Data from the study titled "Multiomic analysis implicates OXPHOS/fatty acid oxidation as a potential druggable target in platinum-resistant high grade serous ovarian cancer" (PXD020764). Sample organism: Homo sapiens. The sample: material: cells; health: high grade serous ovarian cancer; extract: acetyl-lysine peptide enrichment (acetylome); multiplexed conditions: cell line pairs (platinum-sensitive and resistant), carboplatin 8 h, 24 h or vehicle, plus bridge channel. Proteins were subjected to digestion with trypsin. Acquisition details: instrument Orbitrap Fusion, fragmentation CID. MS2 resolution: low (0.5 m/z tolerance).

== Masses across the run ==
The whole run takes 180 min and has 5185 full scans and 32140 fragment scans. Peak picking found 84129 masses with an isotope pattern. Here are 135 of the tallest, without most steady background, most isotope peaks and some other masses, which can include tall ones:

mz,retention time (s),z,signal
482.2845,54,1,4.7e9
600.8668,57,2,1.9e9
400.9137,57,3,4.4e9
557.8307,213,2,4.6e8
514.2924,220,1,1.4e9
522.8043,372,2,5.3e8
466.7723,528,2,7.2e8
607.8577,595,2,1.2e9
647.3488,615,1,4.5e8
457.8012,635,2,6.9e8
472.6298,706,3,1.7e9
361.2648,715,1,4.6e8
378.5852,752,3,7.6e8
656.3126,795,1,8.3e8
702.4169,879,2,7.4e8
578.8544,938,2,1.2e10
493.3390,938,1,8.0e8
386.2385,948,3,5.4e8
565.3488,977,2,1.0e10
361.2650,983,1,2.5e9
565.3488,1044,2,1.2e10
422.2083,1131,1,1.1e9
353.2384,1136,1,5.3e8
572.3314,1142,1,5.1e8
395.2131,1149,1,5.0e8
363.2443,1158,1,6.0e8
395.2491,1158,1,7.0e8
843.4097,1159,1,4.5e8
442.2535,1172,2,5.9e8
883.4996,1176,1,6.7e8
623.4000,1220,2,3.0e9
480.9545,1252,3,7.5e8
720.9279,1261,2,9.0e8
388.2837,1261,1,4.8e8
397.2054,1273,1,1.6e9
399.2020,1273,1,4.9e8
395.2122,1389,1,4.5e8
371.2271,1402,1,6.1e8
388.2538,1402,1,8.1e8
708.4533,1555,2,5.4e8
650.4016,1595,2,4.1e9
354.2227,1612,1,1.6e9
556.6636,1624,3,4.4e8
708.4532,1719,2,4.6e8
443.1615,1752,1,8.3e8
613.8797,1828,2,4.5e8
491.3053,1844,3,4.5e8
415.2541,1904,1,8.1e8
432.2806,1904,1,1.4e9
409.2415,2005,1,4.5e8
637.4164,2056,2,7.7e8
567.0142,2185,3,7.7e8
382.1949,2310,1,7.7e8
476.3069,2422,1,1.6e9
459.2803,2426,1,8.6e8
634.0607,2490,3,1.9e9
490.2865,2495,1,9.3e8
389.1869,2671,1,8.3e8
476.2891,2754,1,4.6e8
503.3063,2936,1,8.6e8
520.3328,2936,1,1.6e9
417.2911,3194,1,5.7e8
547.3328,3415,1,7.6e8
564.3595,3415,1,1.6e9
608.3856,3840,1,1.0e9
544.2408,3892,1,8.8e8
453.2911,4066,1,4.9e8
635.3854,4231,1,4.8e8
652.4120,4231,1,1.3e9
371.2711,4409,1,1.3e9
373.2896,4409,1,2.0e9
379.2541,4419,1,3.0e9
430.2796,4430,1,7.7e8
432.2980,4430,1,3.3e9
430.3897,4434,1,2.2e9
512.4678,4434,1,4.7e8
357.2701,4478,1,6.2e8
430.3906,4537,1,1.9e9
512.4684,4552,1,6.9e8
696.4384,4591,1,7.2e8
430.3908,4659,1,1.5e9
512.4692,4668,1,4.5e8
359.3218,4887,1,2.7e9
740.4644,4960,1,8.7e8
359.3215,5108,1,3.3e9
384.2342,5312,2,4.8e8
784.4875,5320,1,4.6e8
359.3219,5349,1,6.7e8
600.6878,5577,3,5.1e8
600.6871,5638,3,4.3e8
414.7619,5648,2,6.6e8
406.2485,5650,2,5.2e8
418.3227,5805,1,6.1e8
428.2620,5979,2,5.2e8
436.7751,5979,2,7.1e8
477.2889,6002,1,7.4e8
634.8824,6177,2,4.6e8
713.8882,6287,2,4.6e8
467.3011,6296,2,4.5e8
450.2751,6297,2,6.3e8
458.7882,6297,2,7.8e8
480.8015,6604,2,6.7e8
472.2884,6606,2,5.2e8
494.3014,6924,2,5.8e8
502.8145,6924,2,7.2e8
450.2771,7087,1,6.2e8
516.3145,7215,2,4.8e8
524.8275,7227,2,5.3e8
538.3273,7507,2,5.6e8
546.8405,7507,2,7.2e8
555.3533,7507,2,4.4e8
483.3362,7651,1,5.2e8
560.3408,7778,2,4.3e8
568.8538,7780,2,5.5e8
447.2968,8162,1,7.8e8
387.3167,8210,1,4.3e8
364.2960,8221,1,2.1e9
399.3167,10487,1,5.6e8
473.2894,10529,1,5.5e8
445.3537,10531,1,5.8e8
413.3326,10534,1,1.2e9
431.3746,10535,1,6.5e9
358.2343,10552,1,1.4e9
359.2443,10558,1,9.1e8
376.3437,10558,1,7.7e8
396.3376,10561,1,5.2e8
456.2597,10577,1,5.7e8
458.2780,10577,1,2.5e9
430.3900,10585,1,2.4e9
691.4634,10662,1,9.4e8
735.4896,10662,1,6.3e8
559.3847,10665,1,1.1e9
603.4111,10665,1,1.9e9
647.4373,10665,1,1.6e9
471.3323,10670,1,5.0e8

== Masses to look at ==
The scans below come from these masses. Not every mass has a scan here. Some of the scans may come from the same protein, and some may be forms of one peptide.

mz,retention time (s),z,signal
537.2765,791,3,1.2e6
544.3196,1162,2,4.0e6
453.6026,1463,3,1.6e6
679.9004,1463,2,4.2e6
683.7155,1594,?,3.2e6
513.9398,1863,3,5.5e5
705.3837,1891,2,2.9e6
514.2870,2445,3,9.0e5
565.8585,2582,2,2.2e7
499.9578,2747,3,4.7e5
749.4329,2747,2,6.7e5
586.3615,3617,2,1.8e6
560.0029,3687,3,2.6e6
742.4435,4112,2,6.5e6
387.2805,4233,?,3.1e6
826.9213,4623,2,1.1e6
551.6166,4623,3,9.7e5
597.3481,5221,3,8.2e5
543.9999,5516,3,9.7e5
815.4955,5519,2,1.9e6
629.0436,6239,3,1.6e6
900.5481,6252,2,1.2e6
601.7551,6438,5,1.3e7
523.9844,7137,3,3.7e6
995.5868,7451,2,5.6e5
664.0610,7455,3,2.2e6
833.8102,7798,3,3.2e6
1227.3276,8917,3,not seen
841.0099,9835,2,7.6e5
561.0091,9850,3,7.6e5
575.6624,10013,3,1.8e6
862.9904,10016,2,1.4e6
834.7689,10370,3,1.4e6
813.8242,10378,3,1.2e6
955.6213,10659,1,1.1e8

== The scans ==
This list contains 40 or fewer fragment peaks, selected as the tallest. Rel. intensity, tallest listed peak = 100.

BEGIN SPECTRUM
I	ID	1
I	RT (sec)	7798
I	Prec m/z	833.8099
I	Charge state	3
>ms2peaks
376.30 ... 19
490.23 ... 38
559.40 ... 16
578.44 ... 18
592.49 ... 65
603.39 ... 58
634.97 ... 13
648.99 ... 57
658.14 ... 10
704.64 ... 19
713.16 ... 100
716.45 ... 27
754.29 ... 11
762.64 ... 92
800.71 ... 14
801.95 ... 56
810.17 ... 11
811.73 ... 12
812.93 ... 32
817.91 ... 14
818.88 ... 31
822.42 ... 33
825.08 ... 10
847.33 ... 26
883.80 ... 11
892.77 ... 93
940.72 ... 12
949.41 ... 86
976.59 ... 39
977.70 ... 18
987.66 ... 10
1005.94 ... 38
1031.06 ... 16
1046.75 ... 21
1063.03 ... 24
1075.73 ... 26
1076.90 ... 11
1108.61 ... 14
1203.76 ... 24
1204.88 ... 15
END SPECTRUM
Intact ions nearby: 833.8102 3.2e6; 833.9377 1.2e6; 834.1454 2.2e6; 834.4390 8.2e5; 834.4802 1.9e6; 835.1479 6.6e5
Leading candidate: [+229.1629]-AIGISNFNHLQVEMILNK[+229.1629] (99%)
Marked peaks:
m/z 376.30: y1
m/z 490.23: y2
m/z 592.49: b9^2
m/z 603.39: y3
m/z 648.99: b10^2
m/z 713.16: b11^2
m/z 716.45: y4
m/z 762.64: b12^2
m/z 817.91: b13-18^2
m/z 847.33: y5
m/z 892.77: b14^2
m/z 949.41: b15^2
m/z 976.59: y6
m/z 977.70: y6+i
m/z 1005.94: b16^2
m/z 1046.75: b8
m/z 1063.03: b17^2
m/z 1075.73: y7
m/z 1076.90: y7+i
m/z 1203.76: y8
m/z 1204.88: y8+i

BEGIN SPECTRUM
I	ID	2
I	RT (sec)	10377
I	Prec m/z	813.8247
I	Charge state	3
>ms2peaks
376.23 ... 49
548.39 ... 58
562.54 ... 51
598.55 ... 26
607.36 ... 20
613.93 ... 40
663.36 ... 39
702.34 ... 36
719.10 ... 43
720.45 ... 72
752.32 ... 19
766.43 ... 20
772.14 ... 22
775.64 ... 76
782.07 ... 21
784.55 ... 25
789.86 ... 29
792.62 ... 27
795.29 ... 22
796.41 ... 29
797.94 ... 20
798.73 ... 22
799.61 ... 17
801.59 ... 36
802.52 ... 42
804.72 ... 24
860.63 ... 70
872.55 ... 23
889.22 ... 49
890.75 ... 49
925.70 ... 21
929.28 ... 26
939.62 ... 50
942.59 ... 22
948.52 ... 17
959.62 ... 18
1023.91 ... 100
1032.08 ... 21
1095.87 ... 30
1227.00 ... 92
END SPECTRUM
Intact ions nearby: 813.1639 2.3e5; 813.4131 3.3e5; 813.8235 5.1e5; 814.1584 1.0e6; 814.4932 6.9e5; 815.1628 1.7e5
Leading candidate: [+229.1629]-LLLNNGAK[+42.0106]MPILGLGTWK[+229.1629] (99%)
Marked peaks:
m/z 376.23: y1
m/z 548.39: b8^2 or y13^3
m/z 562.54: y2
m/z 598.55: y9-18^2
m/z 607.36: y9^2
m/z 613.93: b9^2
m/z 663.36: y3
m/z 719.10: b11^2
m/z 720.45: y4
m/z 775.64: b12^2
m/z 795.29: b13-18^2
m/z 860.63: b14^2
m/z 872.55: y6-18
m/z 889.22: b15^2
m/z 890.75: y6
m/z 925.70: b7
m/z 939.62: b16^2
m/z 1023.91: b17-18^2
m/z 1095.87: b8
m/z 1227.00: b9

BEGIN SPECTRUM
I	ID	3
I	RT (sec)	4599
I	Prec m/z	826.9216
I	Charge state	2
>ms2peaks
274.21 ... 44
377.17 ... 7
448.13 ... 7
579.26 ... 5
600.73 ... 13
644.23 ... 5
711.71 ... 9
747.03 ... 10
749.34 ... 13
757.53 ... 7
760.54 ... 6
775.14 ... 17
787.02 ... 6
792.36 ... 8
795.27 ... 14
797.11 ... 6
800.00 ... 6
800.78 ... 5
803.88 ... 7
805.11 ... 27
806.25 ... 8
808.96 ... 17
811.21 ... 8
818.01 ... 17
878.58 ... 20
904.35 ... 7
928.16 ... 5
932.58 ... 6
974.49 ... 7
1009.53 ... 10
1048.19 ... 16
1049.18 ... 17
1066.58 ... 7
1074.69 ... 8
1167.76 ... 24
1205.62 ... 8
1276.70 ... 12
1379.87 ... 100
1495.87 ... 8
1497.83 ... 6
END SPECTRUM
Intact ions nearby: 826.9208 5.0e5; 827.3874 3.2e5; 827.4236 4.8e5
Leading candidate: [+229.1629]-FAMK[+42.0106]EMGTPDVR (99%)
Marked peaks:
m/z 274.21: y2
m/z 377.17: b1
m/z 448.13: b2
m/z 579.26: b3
m/z 644.23: y6
m/z 749.34: b4
m/z 757.53: y7-18
m/z 775.14: y7
m/z 818.01: precursor-18^2
m/z 878.58: b5
m/z 904.35: y8
m/z 1009.53: b6
m/z 1066.58: b7
m/z 1074.69: y9
m/z 1167.76: b8
m/z 1205.62: y10
m/z 1276.70: y11
m/z 1379.87: b10

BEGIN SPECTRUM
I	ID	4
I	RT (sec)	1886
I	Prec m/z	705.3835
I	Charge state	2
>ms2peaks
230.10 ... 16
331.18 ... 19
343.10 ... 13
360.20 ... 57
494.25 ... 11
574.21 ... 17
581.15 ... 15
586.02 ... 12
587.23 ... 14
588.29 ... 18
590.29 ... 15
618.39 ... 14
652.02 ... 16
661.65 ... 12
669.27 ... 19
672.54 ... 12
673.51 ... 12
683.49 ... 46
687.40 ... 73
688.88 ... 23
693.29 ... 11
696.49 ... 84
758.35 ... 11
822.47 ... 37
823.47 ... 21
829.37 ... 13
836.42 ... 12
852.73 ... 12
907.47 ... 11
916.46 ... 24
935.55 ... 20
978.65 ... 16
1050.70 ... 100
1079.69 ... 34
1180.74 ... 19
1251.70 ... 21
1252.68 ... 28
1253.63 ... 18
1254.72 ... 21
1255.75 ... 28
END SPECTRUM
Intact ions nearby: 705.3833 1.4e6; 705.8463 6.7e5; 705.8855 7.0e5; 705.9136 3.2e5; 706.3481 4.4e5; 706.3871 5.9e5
Leading candidate: [+229.1629]-TYSAK[+42.0106]LDNAR (99%)
Marked peaks:
m/z 331.18: b1
m/z 343.10: y3-17
m/z 360.20: y3
m/z 494.25: b2
m/z 588.29: y5
m/z 618.39: b9^2
m/z 696.49: precursor-18^2
m/z 758.35: y6
m/z 822.47: b5
m/z 823.47: b5+i
m/z 829.37: y7
m/z 916.46: y8
m/z 935.55: b6
m/z 1050.70: b7
m/z 1079.69: y9

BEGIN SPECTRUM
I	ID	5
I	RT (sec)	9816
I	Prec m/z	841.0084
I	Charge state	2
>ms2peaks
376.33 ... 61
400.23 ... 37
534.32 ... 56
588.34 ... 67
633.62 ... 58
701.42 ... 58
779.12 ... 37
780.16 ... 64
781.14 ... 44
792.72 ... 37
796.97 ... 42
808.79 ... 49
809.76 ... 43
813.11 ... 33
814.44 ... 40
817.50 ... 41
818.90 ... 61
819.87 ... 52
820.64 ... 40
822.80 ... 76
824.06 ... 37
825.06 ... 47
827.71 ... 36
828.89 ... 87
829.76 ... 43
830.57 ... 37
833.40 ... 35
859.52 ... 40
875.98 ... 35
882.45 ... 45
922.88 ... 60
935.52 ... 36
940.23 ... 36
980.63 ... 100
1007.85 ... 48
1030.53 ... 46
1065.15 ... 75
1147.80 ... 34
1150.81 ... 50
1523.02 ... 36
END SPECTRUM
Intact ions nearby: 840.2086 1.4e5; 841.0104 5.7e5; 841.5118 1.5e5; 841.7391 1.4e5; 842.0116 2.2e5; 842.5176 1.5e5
Leading candidate: [+229.1629]-AVMGIFSLVTGK[+229.1629] (99%)
Marked peaks:
m/z 376.33: y1
m/z 400.23: b2
m/z 534.32: y3
m/z 588.34: b4
m/z 701.42: b5
m/z 833.40: y6
m/z 935.52: b7
m/z 980.63: y7
m/z 1147.80: b9
m/z 1150.81: y9

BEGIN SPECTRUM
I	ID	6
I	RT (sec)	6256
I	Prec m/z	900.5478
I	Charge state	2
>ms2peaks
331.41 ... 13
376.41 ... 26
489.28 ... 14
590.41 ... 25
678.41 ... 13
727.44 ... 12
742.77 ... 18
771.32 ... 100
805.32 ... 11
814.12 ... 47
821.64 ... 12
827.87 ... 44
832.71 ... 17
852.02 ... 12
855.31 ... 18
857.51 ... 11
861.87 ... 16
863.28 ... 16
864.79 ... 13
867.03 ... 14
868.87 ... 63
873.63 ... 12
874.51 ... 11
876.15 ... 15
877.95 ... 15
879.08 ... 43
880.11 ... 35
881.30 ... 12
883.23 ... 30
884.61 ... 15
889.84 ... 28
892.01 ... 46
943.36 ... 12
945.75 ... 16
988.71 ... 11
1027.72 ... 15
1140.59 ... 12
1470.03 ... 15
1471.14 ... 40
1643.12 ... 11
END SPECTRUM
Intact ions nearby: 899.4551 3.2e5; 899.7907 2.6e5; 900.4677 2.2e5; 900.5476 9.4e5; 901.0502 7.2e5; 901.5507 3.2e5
Leading candidate: [+229.1629]-TPEK[+42.0106]QLLETLK[+229.1629] (99%)
Marked peaks:
m/z 331.41: b1
m/z 376.41: y1
m/z 489.28: y2
m/z 590.41: y3
m/z 727.44: b4
m/z 832.71: y5
m/z 892.01: precursor-18^2
m/z 945.75: y6
m/z 1470.03: y10

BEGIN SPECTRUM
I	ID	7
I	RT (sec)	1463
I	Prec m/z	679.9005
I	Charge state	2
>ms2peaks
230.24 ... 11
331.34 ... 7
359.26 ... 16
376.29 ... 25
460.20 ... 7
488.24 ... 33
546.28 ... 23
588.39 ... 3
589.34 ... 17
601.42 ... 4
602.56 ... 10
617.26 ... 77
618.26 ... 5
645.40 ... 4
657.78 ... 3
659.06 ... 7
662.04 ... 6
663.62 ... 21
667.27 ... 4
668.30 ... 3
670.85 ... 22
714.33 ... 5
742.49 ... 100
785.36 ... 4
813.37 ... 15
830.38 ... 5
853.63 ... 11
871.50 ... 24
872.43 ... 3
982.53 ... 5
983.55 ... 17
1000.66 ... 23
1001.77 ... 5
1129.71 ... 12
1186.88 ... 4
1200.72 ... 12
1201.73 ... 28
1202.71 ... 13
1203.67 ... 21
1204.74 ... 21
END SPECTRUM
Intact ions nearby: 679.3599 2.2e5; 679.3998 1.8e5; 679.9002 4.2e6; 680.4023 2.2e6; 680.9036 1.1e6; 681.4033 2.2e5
Leading candidate: [+229.1629]-EEEPVK[+42.0106]K[+229.1629] (99%)
Marked peaks:
m/z 331.34: a1
m/z 359.26: b1 or y1-17
m/z 376.29: y1
m/z 460.20: a2
m/z 488.24: b2
m/z 546.28: y2
m/z 589.34: a3
m/z 617.26: b3
m/z 618.26: b3+i
m/z 645.40: y3
m/z 670.85: precursor-18^2
m/z 714.33: b4
m/z 742.49: y4
m/z 785.36: a5
m/z 813.37: b5
m/z 871.50: y5
m/z 872.43: y5+i
m/z 982.53: y6-18
m/z 983.55: b6
m/z 1000.66: y6
m/z 1001.77: y6+i

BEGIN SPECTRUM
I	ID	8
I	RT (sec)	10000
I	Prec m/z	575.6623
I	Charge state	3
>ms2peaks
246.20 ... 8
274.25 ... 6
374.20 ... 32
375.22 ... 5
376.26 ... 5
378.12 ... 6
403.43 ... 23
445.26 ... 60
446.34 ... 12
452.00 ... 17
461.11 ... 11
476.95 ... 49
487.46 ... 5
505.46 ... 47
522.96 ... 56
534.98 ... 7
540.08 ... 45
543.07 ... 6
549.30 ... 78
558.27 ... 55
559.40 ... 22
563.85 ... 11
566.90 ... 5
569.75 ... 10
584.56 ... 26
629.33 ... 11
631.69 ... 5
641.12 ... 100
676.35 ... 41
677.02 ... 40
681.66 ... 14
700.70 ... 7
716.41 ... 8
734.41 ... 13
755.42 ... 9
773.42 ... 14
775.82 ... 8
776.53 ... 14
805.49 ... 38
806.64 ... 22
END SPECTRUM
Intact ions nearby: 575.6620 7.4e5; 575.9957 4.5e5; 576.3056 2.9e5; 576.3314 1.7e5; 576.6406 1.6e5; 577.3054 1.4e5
Leading candidate: [+229.1629]-MILFAFGSALAQAR (99%)
Marked peaks:
m/z 246.20: y2
m/z 374.20: y3
m/z 375.22: y3+i
m/z 403.43: b5^2
m/z 445.26: y4
m/z 461.11: y9^2
m/z 505.46: b7^2
m/z 540.08: b8-18^2
m/z 549.30: b8^2
m/z 558.27: y5
m/z 584.56: b9^2
m/z 629.33: y6
m/z 641.12: b10^2
m/z 676.35: b11^2
m/z 734.41: b4
m/z 755.42: y8-18
m/z 773.42: y8
m/z 805.49: b5
m/z 806.64: b5+i

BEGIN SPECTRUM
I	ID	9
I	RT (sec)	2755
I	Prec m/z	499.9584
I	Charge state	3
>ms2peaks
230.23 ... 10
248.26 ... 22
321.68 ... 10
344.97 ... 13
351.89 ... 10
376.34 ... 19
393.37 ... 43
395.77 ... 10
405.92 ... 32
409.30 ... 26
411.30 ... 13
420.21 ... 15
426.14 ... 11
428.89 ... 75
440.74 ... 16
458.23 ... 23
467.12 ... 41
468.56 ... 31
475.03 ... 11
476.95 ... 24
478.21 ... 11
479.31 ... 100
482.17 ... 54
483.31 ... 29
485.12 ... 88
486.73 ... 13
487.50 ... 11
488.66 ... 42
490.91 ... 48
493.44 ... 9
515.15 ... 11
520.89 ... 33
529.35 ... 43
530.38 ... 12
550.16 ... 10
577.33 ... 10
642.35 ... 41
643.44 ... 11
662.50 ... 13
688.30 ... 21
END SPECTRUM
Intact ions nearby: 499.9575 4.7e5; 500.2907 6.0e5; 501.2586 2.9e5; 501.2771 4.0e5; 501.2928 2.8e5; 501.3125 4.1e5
Leading candidate: [+229.1629]-EQSNPALAIK[+42.0106]R (90%)
Marked peaks:
m/z 321.68: y5^2
m/z 393.37: b5^2
m/z 405.92: y7^2
m/z 428.89: b6^2
m/z 458.23: y3
m/z 485.12: b7^2
m/z 520.89: b8^2
m/z 529.35: y4
m/z 530.38: y4+i
m/z 577.33: b9^2
m/z 642.35: y5
m/z 643.44: y5+i
m/z 662.50: b10^2
m/z 688.30: b4

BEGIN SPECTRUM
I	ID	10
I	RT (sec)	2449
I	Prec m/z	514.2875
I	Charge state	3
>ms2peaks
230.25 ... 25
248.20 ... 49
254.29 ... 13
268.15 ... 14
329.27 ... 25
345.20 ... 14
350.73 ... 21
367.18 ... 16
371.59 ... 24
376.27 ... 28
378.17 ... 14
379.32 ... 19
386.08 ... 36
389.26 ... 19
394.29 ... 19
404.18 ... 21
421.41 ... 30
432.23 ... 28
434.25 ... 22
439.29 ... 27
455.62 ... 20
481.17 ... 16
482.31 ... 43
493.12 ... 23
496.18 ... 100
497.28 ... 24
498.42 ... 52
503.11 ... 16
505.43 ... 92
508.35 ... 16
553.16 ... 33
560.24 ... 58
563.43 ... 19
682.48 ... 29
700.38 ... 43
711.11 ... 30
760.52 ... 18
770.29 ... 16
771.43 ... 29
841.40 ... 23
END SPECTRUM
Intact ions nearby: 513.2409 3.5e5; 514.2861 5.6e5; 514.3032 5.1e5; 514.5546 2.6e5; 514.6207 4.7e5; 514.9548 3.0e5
Leading candidate: [+229.1629]-EGSGPIAFAHK[+42.0106]R (99%)
Marked peaks:
m/z 345.20: y2
m/z 350.73: y5^2
m/z 386.08: y6^2 or b6^2
m/z 421.41: b7^2
m/z 482.31: y3
m/z 503.11: b3
m/z 508.35: precursor-18^3
m/z 553.16: y4
m/z 560.24: b4
m/z 563.43: y10^2
m/z 700.38: y5
m/z 771.43: y6
m/z 841.40: b7

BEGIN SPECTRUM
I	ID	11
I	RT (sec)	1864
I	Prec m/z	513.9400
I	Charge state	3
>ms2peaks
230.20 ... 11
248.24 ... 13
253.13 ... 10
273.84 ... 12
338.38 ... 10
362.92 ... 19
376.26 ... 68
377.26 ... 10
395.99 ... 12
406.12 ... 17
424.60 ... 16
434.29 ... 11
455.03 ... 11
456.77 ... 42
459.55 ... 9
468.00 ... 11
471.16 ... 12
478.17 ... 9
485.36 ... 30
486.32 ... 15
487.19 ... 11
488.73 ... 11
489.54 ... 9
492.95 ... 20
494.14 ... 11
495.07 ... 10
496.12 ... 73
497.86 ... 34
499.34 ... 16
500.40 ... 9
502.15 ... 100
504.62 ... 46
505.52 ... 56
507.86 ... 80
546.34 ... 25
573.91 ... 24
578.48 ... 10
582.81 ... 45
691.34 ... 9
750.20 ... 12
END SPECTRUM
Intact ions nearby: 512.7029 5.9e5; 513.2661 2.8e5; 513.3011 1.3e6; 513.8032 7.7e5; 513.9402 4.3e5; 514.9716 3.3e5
Leading candidate: [+229.1629]-FNDGSDEK[+42.0106]K[+229.1629] (99%)
Marked peaks:
m/z 273.84: y2^2
m/z 338.38: y3^2
m/z 376.26: y1
m/z 395.99: y4^2
m/z 468.00: y6^2
m/z 497.86: b7^2
m/z 507.86: precursor-18^3
m/z 546.34: y2
m/z 750.20: b5

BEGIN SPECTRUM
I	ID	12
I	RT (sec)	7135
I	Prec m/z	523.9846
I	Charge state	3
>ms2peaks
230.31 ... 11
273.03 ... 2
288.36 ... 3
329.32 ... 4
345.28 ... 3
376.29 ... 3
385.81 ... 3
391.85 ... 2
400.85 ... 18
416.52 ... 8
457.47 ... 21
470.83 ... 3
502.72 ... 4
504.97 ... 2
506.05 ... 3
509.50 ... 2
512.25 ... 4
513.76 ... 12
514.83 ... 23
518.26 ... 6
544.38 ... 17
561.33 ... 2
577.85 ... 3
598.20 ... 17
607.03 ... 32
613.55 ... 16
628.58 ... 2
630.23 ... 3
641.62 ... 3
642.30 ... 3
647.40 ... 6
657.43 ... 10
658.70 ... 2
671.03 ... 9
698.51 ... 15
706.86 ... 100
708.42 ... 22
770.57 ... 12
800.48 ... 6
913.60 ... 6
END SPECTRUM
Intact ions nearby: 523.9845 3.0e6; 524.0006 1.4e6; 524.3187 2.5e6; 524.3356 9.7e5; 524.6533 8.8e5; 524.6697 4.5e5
Leading candidate: [+229.1629]-ARGQGATAGGLLLR (80%); something unlisted (20%)
Marked peaks:
m/z 288.36: y2
m/z 385.81: b6^2
m/z 400.85: y8^2
m/z 457.47: b2
m/z 518.26: precursor-18^3
m/z 628.58: y6
m/z 698.51: b13^2
m/z 770.57: b6
m/z 800.48: y8

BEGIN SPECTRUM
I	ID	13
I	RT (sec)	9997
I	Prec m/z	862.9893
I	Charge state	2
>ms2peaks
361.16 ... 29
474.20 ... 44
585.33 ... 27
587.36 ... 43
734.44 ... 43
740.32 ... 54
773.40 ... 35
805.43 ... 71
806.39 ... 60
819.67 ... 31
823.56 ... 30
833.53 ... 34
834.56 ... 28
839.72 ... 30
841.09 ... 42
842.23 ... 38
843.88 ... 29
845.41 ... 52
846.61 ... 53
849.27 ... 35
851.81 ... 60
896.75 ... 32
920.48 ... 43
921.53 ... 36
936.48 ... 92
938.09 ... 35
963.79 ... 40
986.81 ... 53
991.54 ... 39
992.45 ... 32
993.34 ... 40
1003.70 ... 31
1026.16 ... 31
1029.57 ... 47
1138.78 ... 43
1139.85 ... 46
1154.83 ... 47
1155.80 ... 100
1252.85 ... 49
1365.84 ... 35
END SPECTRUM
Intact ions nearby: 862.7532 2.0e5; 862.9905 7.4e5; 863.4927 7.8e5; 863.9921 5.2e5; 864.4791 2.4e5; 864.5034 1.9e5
The same neutral mass as scan 8, in a different charge state and at about the same time. Recurring here: scan 8's b4, b5 and y8.
Leading candidate: [+229.1629]-MILFAFGSALAQAR (90%)
Marked peaks:
m/z 361.16: b1
m/z 474.20: b2
m/z 587.36: b3
m/z 734.44: b4
m/z 773.40: y8
m/z 805.43: b5
m/z 920.48: y9
m/z 991.54: y10
m/z 1138.78: y11

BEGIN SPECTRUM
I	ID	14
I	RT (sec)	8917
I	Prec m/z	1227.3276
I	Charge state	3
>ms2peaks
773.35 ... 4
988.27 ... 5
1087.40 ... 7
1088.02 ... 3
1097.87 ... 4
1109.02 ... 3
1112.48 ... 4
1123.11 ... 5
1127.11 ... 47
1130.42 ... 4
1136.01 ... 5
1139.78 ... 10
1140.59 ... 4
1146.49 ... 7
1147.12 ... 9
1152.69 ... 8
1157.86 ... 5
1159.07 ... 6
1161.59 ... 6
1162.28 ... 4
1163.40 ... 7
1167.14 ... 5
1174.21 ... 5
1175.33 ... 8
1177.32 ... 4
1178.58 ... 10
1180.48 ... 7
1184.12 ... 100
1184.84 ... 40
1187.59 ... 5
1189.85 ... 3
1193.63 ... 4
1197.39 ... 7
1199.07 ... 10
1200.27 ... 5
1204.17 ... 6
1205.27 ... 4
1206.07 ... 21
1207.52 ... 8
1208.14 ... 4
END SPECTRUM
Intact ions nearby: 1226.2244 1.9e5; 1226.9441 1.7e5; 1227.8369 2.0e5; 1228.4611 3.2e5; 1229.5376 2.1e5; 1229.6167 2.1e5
Leading candidate: [+229.1629]-MLLADQGQSWK[+229.1629]EEVVTVETWQEGSLK[+229.1629] selected as M+1 (25%); something unlisted (75%)
Marked peaks:
m/z 773.35: b5
m/z 1178.58: b17-18^2 or b17-17^2

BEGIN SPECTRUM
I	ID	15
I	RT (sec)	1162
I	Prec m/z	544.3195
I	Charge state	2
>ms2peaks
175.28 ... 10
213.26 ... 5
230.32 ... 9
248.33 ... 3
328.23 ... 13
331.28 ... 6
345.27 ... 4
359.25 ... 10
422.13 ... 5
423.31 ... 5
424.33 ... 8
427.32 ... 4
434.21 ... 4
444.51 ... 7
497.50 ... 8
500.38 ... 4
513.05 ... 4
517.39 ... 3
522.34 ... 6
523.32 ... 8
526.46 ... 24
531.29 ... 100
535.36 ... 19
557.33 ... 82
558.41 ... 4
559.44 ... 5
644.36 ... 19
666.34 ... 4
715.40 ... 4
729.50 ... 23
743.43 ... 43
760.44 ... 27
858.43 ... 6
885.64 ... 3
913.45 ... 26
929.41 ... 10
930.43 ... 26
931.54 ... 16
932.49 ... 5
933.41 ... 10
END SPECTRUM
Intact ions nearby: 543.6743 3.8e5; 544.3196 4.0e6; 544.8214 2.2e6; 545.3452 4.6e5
Leading candidate: [+229.1629]-EGDIVK[+42.0106]R (99%)
Marked peaks:
m/z 175.28: y1
m/z 328.23: y2-17
m/z 331.28: a1
m/z 345.27: y2
m/z 359.25: b1
m/z 427.32: y3-17
m/z 531.29: b3
m/z 535.36: precursor-18^2
m/z 557.33: y4
m/z 558.41: y4+i
m/z 644.36: b4
m/z 715.40: a5
m/z 729.50: y6
m/z 743.43: b5
m/z 885.64: a6
m/z 913.45: b6

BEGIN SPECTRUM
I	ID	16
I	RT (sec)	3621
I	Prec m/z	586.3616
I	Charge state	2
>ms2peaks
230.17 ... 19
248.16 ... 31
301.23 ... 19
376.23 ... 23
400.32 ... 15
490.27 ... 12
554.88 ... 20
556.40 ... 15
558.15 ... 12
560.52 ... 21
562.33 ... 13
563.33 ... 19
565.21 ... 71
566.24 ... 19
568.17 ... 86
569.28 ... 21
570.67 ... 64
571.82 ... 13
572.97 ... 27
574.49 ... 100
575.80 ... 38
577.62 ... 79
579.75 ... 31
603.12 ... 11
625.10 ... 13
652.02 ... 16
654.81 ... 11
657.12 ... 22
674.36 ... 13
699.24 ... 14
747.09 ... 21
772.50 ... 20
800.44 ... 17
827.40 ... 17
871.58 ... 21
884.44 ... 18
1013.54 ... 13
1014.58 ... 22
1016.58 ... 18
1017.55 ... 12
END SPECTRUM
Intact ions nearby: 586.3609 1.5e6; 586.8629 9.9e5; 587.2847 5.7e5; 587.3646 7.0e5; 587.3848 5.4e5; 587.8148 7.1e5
Leading candidate: [+229.1629]-AVWAK[+42.0106]GIR (98%)
Marked peaks:
m/z 301.23: b1
m/z 400.32: b2
m/z 558.15: a3
m/z 568.17: b3-18
m/z 569.28: b3-18+i
m/z 577.62: precursor-18^2
m/z 772.50: y6
m/z 827.40: b5
m/z 871.58: y7
m/z 884.44: b6

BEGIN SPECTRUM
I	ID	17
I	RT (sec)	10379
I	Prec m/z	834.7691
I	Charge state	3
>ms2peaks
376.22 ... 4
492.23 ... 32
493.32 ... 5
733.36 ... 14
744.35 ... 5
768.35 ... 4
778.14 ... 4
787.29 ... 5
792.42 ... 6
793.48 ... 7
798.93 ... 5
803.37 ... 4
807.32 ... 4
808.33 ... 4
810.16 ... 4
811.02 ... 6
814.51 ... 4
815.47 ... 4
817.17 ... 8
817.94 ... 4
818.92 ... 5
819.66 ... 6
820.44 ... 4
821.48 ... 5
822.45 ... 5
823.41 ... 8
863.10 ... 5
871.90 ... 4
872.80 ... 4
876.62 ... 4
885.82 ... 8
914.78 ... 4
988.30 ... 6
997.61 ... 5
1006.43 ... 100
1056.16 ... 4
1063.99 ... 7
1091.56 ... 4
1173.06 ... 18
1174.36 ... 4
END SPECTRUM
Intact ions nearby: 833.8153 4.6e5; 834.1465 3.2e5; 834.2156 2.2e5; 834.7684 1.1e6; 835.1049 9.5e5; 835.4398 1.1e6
Leading candidate: [+229.1629]-FDLRPFLYNTSWPWQFR (98%)
Marked peaks:
m/z 492.23: b2
m/z 493.32: b2+i
m/z 733.36: y5
m/z 744.35: b4-17
m/z 792.42: b11^2
m/z 885.82: b12^2
m/z 1006.43: y7

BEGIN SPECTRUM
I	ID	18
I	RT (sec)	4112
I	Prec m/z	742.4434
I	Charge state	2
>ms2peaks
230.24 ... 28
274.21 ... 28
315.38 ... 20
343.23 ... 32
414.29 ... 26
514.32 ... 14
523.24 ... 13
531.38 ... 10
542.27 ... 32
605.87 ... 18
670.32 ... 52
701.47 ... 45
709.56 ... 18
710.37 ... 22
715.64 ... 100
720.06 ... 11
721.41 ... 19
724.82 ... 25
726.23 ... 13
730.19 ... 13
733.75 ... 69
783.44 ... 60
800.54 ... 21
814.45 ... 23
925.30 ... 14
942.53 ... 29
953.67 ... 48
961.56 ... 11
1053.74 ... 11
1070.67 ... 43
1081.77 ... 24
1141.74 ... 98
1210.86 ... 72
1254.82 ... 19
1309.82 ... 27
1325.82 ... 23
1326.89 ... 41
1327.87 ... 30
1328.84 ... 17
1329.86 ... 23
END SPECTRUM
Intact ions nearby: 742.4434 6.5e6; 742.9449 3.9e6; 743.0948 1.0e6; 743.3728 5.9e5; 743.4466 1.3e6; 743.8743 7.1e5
Leading candidate: [+229.1629]-LAQQIK[+42.0106]QEVR (99%)
Marked peaks:
m/z 274.21: y2
m/z 315.38: a1
m/z 343.23: b1
m/z 414.29: b2
m/z 514.32: y4-17 or a3
m/z 531.38: y4
m/z 542.27: b3
m/z 605.87: b8^2
m/z 670.32: b4
m/z 701.47: y5
m/z 733.75: precursor-18^2
m/z 783.44: b5
m/z 814.45: y6
m/z 942.53: y7
m/z 953.67: b6
m/z 1070.67: y8
m/z 1081.77: b7
m/z 1141.74: y9
m/z 1210.86: b8
m/z 1309.82: b9

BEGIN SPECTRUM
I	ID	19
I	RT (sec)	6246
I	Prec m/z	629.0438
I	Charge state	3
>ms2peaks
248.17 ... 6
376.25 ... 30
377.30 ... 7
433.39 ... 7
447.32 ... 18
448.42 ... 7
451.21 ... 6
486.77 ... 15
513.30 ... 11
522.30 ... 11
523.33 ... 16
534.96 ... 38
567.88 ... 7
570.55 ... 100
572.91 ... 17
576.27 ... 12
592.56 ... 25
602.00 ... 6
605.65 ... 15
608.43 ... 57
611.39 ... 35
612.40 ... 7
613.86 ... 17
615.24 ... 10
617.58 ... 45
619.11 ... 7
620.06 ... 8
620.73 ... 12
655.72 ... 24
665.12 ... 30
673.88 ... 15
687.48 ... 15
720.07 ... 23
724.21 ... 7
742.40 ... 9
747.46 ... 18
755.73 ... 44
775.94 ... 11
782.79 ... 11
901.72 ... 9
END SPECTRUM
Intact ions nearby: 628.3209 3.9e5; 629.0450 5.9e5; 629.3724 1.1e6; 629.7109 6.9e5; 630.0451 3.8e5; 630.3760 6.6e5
Leading candidate: [+229.1629]-GQVAK[+42.0106]LEAALGEAK[+229.1629] (90%)
Marked peaks:
m/z 376.25: y1
m/z 377.30: y1+i
m/z 447.32: y2
m/z 448.42: y2+i
m/z 534.96: b8^2
m/z 570.55: b9^2
m/z 576.27: y3
m/z 655.72: b11^2
m/z 720.07: b12^2
m/z 755.73: b13^2

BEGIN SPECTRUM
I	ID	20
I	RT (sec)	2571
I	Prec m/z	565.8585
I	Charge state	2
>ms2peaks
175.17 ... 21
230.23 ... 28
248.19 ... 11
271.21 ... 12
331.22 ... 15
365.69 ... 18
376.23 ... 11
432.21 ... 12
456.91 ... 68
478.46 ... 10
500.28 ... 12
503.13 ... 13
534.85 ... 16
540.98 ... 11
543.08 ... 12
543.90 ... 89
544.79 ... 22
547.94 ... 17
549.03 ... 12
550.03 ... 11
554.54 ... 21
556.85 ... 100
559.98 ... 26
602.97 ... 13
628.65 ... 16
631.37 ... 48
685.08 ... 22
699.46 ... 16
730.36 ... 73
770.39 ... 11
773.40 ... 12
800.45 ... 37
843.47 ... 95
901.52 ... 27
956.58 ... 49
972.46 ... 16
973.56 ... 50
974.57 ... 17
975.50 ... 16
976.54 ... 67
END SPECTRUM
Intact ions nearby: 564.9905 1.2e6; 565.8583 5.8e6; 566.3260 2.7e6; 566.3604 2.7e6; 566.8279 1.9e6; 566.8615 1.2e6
Leading candidate: [+229.1629]-TTAQVLIR (99%)
Marked peaks:
m/z 175.17: y1
m/z 271.21: y2-17
m/z 331.22: b1
m/z 432.21: b2
m/z 500.28: y4
m/z 556.85: precursor-18^2
m/z 631.37: b4
m/z 699.46: y6
m/z 730.36: b5
m/z 800.45: y7
m/z 843.47: b6
m/z 956.58: b7

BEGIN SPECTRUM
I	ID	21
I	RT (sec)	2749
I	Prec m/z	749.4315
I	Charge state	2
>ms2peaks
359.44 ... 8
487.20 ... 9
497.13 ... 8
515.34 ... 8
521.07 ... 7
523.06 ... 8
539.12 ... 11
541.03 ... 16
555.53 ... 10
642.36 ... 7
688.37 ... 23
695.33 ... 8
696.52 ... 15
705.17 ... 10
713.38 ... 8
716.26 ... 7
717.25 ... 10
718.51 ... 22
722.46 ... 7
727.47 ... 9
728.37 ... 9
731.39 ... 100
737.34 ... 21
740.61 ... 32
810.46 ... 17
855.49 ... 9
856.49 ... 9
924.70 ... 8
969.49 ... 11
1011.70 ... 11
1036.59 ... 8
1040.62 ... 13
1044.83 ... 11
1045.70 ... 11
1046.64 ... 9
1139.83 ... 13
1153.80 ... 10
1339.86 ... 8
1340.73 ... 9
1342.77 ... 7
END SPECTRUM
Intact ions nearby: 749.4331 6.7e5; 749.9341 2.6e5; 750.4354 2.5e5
Leading candidate: [+229.1629]-EQSNPALAIK[+42.0106]R (99%)
Marked peaks:
m/z 359.44: b1
m/z 487.20: b2
m/z 642.36: y5
m/z 688.37: b4
m/z 696.52: y6-17
m/z 713.38: y6
m/z 740.61: precursor-18^2
m/z 810.46: y7
m/z 924.70: y8
m/z 969.49: b7
m/z 1011.70: y9
m/z 1040.62: b8
m/z 1139.83: y10
m/z 1153.80: b9

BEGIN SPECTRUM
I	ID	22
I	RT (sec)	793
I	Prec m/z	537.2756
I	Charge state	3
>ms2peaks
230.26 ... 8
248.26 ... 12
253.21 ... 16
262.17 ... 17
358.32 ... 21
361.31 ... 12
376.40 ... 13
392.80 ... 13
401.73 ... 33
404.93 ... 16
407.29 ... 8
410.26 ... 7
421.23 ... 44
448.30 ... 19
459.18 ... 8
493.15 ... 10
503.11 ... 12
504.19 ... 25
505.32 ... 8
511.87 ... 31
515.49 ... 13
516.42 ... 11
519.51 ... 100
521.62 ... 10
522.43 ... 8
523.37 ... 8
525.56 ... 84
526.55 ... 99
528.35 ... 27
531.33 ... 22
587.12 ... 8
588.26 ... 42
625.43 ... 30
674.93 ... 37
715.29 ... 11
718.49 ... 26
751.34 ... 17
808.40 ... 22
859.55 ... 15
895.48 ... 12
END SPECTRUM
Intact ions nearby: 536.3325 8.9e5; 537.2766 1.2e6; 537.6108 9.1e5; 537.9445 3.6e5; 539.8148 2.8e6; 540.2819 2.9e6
Leading candidate: [+229.1629]-GGDQQSGYGK[+42.0106]VSR (99%)
Marked peaks:
m/z 230.26: b3^2
m/z 262.17: y2
m/z 358.32: b5^2
m/z 361.31: y3
m/z 376.40: y6^2
m/z 392.80: b6-18^2
m/z 401.73: b6^2
m/z 404.93: y7^2
m/z 421.23: b7-18^2
m/z 448.30: y8^2
m/z 459.18: b3
m/z 511.87: b8^2
m/z 531.33: y4
m/z 588.26: y5
m/z 625.43: b10^2
m/z 674.93: b11^2
m/z 715.29: b5
m/z 718.49: b12^2
m/z 751.34: y6
m/z 808.40: y7
m/z 895.48: y8

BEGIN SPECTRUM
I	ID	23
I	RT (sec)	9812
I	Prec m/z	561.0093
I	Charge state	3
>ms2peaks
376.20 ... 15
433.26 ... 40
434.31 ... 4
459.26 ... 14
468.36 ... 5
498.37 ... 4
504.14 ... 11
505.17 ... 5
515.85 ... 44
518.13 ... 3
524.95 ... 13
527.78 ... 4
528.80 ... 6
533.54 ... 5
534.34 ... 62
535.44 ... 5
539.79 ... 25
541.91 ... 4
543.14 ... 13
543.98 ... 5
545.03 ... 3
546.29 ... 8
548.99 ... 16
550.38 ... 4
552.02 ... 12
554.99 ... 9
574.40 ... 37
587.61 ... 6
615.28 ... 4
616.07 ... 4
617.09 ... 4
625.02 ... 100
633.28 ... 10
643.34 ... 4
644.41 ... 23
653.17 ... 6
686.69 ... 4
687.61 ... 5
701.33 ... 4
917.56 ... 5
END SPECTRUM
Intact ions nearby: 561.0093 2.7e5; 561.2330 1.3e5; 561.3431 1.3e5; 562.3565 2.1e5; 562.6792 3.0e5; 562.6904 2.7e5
The same neutral mass as scan 5, at another charge and at about the same time. Recurring here: that scan's b5, y1 and y3.
Leading candidate: [+229.1629]-AVMGIFSLVTGK[+229.1629] (90%)
Marked peaks:
m/z 376.20: y1
m/z 433.26: y2
m/z 434.31: y2+i
m/z 459.26: b7-18^2
m/z 468.36: b7^2
m/z 515.85: b8-18^2
m/z 524.95: b8^2
m/z 534.34: y3
m/z 535.44: y3+i
m/z 554.99: precursor-18^3
m/z 574.40: b9^2
m/z 625.02: b10^2
m/z 633.28: y4
m/z 644.41: b11-18^2
m/z 701.33: b5

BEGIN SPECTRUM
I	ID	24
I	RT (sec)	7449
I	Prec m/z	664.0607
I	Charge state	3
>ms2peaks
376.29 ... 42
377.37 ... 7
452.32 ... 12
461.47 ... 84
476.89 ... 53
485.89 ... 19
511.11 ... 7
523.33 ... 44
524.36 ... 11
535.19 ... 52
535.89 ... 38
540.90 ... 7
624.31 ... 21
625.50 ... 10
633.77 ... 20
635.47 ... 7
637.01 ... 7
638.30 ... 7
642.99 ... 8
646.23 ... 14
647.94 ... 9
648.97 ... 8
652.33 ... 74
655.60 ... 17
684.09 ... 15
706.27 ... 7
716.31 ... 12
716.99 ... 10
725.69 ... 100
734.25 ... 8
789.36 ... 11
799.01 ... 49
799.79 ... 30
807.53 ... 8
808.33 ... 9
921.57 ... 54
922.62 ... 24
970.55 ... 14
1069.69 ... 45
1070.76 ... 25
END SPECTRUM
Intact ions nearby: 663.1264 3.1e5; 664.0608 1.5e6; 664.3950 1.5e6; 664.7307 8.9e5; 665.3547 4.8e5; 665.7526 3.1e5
Leading candidate: [+229.1629]-YTLVTYVPVTTFK[+229.1629] (99%)
Marked peaks:
m/z 376.29: y1
m/z 377.37: y1+i
m/z 452.32: y6-18^2
m/z 461.47: y6^2
m/z 476.89: b6-18^2
m/z 485.89: b6^2
m/z 511.11: y7^2
m/z 523.33: y2
m/z 524.36: y2+i
m/z 535.19: b7^2
m/z 624.31: y3
m/z 625.50: y3+i
m/z 633.77: b9^2 or y9-18^2
m/z 642.99: y9^2
m/z 684.09: b10^2
m/z 725.69: b11-18^2 or y4
m/z 734.25: b11^2
m/z 799.01: b12-18^2 or y12^2
m/z 808.33: b12^2
m/z 921.57: y6
m/z 922.62: y6+i
m/z 970.55: b6
m/z 1069.69: b7
m/z 1070.76: b7+i

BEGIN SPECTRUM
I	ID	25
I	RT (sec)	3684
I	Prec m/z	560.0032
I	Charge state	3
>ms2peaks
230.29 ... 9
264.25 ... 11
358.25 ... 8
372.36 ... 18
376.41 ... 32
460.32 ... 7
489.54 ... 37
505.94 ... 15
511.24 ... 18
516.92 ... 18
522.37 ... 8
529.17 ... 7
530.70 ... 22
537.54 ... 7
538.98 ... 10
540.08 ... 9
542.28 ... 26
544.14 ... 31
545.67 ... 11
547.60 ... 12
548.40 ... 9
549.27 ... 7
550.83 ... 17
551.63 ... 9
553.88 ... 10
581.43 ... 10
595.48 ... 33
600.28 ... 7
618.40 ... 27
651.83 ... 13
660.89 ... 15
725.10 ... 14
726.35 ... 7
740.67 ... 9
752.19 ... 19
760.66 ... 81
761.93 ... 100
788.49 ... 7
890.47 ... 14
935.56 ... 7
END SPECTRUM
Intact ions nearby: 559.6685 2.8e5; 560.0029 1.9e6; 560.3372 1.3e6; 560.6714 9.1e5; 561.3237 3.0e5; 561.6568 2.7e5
Leading candidate: [+229.1629]-VREEFK[+42.0106]ELK[+229.1629] (99%)
Marked peaks:
m/z 358.25: y1-18
m/z 372.36: b4^2
m/z 376.41: y1
m/z 489.54: y2
m/z 530.70: b6^2
m/z 595.48: b7^2
m/z 600.28: y3-18
m/z 618.40: y3
m/z 651.83: b8^2
m/z 726.35: b4-17
m/z 788.49: y4
m/z 890.47: b5
m/z 935.56: y5

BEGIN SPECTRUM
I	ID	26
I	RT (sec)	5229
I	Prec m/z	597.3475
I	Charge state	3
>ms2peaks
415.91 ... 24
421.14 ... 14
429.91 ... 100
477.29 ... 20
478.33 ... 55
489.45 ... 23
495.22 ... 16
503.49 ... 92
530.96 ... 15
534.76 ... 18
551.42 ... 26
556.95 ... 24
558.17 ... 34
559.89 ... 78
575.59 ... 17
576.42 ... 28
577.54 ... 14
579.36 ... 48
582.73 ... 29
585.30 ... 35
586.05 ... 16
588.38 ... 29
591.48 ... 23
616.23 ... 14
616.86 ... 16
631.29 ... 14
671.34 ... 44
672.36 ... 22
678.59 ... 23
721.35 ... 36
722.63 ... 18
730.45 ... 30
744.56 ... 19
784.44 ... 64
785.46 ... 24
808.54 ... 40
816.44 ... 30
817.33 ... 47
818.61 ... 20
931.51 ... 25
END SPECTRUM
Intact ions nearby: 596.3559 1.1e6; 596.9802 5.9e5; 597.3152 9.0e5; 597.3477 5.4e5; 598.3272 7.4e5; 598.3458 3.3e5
Leading candidate: [+229.1629]-TTAQVLIRFPMQR (98%)
Marked peaks:
m/z 503.49: b3
m/z 530.96: y8^2
m/z 556.95: b8^2
m/z 678.59: y5
m/z 730.45: b5 or y12^2
m/z 744.56: b11^2
m/z 808.54: b12^2

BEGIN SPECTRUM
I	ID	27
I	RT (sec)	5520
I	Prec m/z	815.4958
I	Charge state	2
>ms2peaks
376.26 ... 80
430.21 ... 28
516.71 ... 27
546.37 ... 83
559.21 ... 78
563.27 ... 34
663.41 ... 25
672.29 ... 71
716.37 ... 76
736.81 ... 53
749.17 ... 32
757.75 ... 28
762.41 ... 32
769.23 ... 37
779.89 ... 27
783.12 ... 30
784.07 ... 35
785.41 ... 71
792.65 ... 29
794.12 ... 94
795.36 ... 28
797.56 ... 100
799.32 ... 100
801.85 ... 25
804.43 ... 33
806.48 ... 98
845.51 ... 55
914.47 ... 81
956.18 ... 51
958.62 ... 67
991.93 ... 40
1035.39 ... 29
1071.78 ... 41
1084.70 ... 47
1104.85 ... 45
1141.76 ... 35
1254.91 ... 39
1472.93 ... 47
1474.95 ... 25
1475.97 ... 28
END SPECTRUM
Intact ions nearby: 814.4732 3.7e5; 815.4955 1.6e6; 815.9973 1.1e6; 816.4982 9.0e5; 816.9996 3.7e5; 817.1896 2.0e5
Leading candidate: [+229.1629]-AEEILEK[+42.0106]GLK[+229.1629] (99%)
Marked peaks:
m/z 376.26: y1
m/z 430.21: b2
m/z 546.37: y3
m/z 559.21: b3
m/z 672.29: b4
m/z 716.37: y4
m/z 785.41: b5
m/z 806.48: precursor-18^2
m/z 845.51: y5
m/z 914.47: b6
m/z 958.62: y6
m/z 1071.78: y7
m/z 1084.70: b7
m/z 1141.76: b8

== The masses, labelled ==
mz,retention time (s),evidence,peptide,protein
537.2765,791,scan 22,[+229.1629]-GGDQQSGYGK[+42.0106]VSR,a variant or close relative of HNRNPD
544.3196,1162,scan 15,[+229.1629]-EGDIVK[+42.0106]R,ATP5F1A
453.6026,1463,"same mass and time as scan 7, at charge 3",[+229.1629]-EEEPVK[+42.0106]K[+229.1629],HNRNPD (or a close relative)
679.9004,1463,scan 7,[+229.1629]-EEEPVK[+42.0106]K[+229.1629],HNRNPD (or a close relative)
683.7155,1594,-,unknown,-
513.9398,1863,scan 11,[+229.1629]-FNDGSDEK[+42.0106]K[+229.1629],ATP5F1A
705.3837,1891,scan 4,[+229.1629]-TYSAK[+42.0106]LDNAR,LMNA
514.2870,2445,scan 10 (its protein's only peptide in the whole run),[+229.1629]-EGSGPIAFAHK[+42.0106]R,DUSP12 (rests on one peptide)
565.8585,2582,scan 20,[+229.1629]-TTAQVLIR,AKR1B1 (or a close relative)
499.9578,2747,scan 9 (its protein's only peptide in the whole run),[+229.1629]-EQSNPALAIK[+42.0106]R,CDK7 (rests on one peptide)
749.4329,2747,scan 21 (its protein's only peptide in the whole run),[+229.1629]-EQSNPALAIK[+42.0106]R,CDK7 (rests on one peptide)
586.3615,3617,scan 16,[+229.1629]-AVWAK[+42.0106]GIR,RPL31
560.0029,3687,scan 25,[+229.1629]-VREEFK[+42.0106]ELK[+229.1629],LMNA
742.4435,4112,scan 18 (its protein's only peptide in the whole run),[+229.1629]-LAQQIK[+42.0106]QEVR,MTHFD2 (rests on one peptide)
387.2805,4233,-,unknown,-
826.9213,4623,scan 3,[+229.1629]-FAMK[+42.0106]EMGTPDVR,RPL31
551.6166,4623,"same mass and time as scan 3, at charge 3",[+229.1629]-FAMK[+42.0106]EMGTPDVR,RPL31
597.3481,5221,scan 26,[+229.1629]-TTAQVLIRFPMQR,AKR1B1
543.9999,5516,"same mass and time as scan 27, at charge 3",[+229.1629]-AEEILEK[+42.0106]GLK[+229.1629],RPL11
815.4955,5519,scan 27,[+229.1629]-AEEILEK[+42.0106]GLK[+229.1629],RPL11
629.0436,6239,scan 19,[+229.1629]-GQVAK[+42.0106]LEAALGEAK[+229.1629],LMNA
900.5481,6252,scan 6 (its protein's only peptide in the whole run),[+229.1629]-TPEK[+42.0106]QLLETLK[+229.1629],CASP8AP2 (rests on one peptide)
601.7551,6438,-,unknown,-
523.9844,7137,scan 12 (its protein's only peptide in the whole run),[+229.1629]-ARGQGATAGGLLLR (uncertain),"ANKDD1B, if the peptide is right (rests on one peptide)"
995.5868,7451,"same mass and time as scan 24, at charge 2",[+229.1629]-YTLVTYVPVTTFK[+229.1629],RPL31
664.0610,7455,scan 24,[+229.1629]-YTLVTYVPVTTFK[+229.1629],RPL31
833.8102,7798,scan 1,[+229.1629]-AIGISNFNHLQVEMILNK[+229.1629],AKR1B1
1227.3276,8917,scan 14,[+229.1629]-MLLADQGQSWK[+229.1629]EEVVTVETWQEGSLK[+229.1629] selected as M+1 (only a guess),"GSTP1, if the peptide is right"
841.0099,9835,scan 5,[+229.1629]-AVMGIFSLVTGK[+229.1629],NADSYN1
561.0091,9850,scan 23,[+229.1629]-AVMGIFSLVTGK[+229.1629],NADSYN1
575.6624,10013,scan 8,[+229.1629]-MILFAFGSALAQAR,MRPL37
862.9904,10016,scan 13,[+229.1629]-MILFAFGSALAQAR,MRPL37
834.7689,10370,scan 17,[+229.1629]-FDLRPFLYNTSWPWQFR,NADSYN1
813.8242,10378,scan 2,[+229.1629]-LLLNNGAK[+42.0106]MPILGLGTWK[+229.1629],AKR1B1
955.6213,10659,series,"likely an ethoxylated polymer, in a series with steps of C2H4O",-

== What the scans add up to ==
- Scans 1, 2, 20 and 26: 4 peptides of Aldo-keto reductase family 1 member B1 (AKR1B1, P15121). These scans cover residues 5-22, 156-173 and 244-256 of its 316 residues. 1 of the peptides could also come from a close relative.
- Scans 3, 16 and 24: 3 peptides of Large ribosomal subunit protein eL31 (RPL31, P62899). These scans cover residues 52-63, 71-78 and 103-115 of its 125 residues.
- Scans 4, 19 and 25: 3 peptides of Prelamin-A/C (LMNA, P02545). These scans cover residues 109-117, 167-180 and 266-275 of its 664 residues.
- Scans 5, 17 and 23: 2 peptides of Glutamine-dependent NAD(+) synthetase (NADSYN1, Q6IA69). These scans cover residues 453-464 and 669-685 of its 706 residues.
- Scans 7 and 22: 2 peptides of Heterogeneous nuclear ribonucleoprotein D0 (HNRNPD, Q14103) or of its close relatives.
- Scans 11 and 15: 2 peptides of ATP synthase F(1) complex subunit alpha, mitochondrial (ATP5F1A, P25705). These scans cover residues 127-133 and 232-240 of its 553 residues.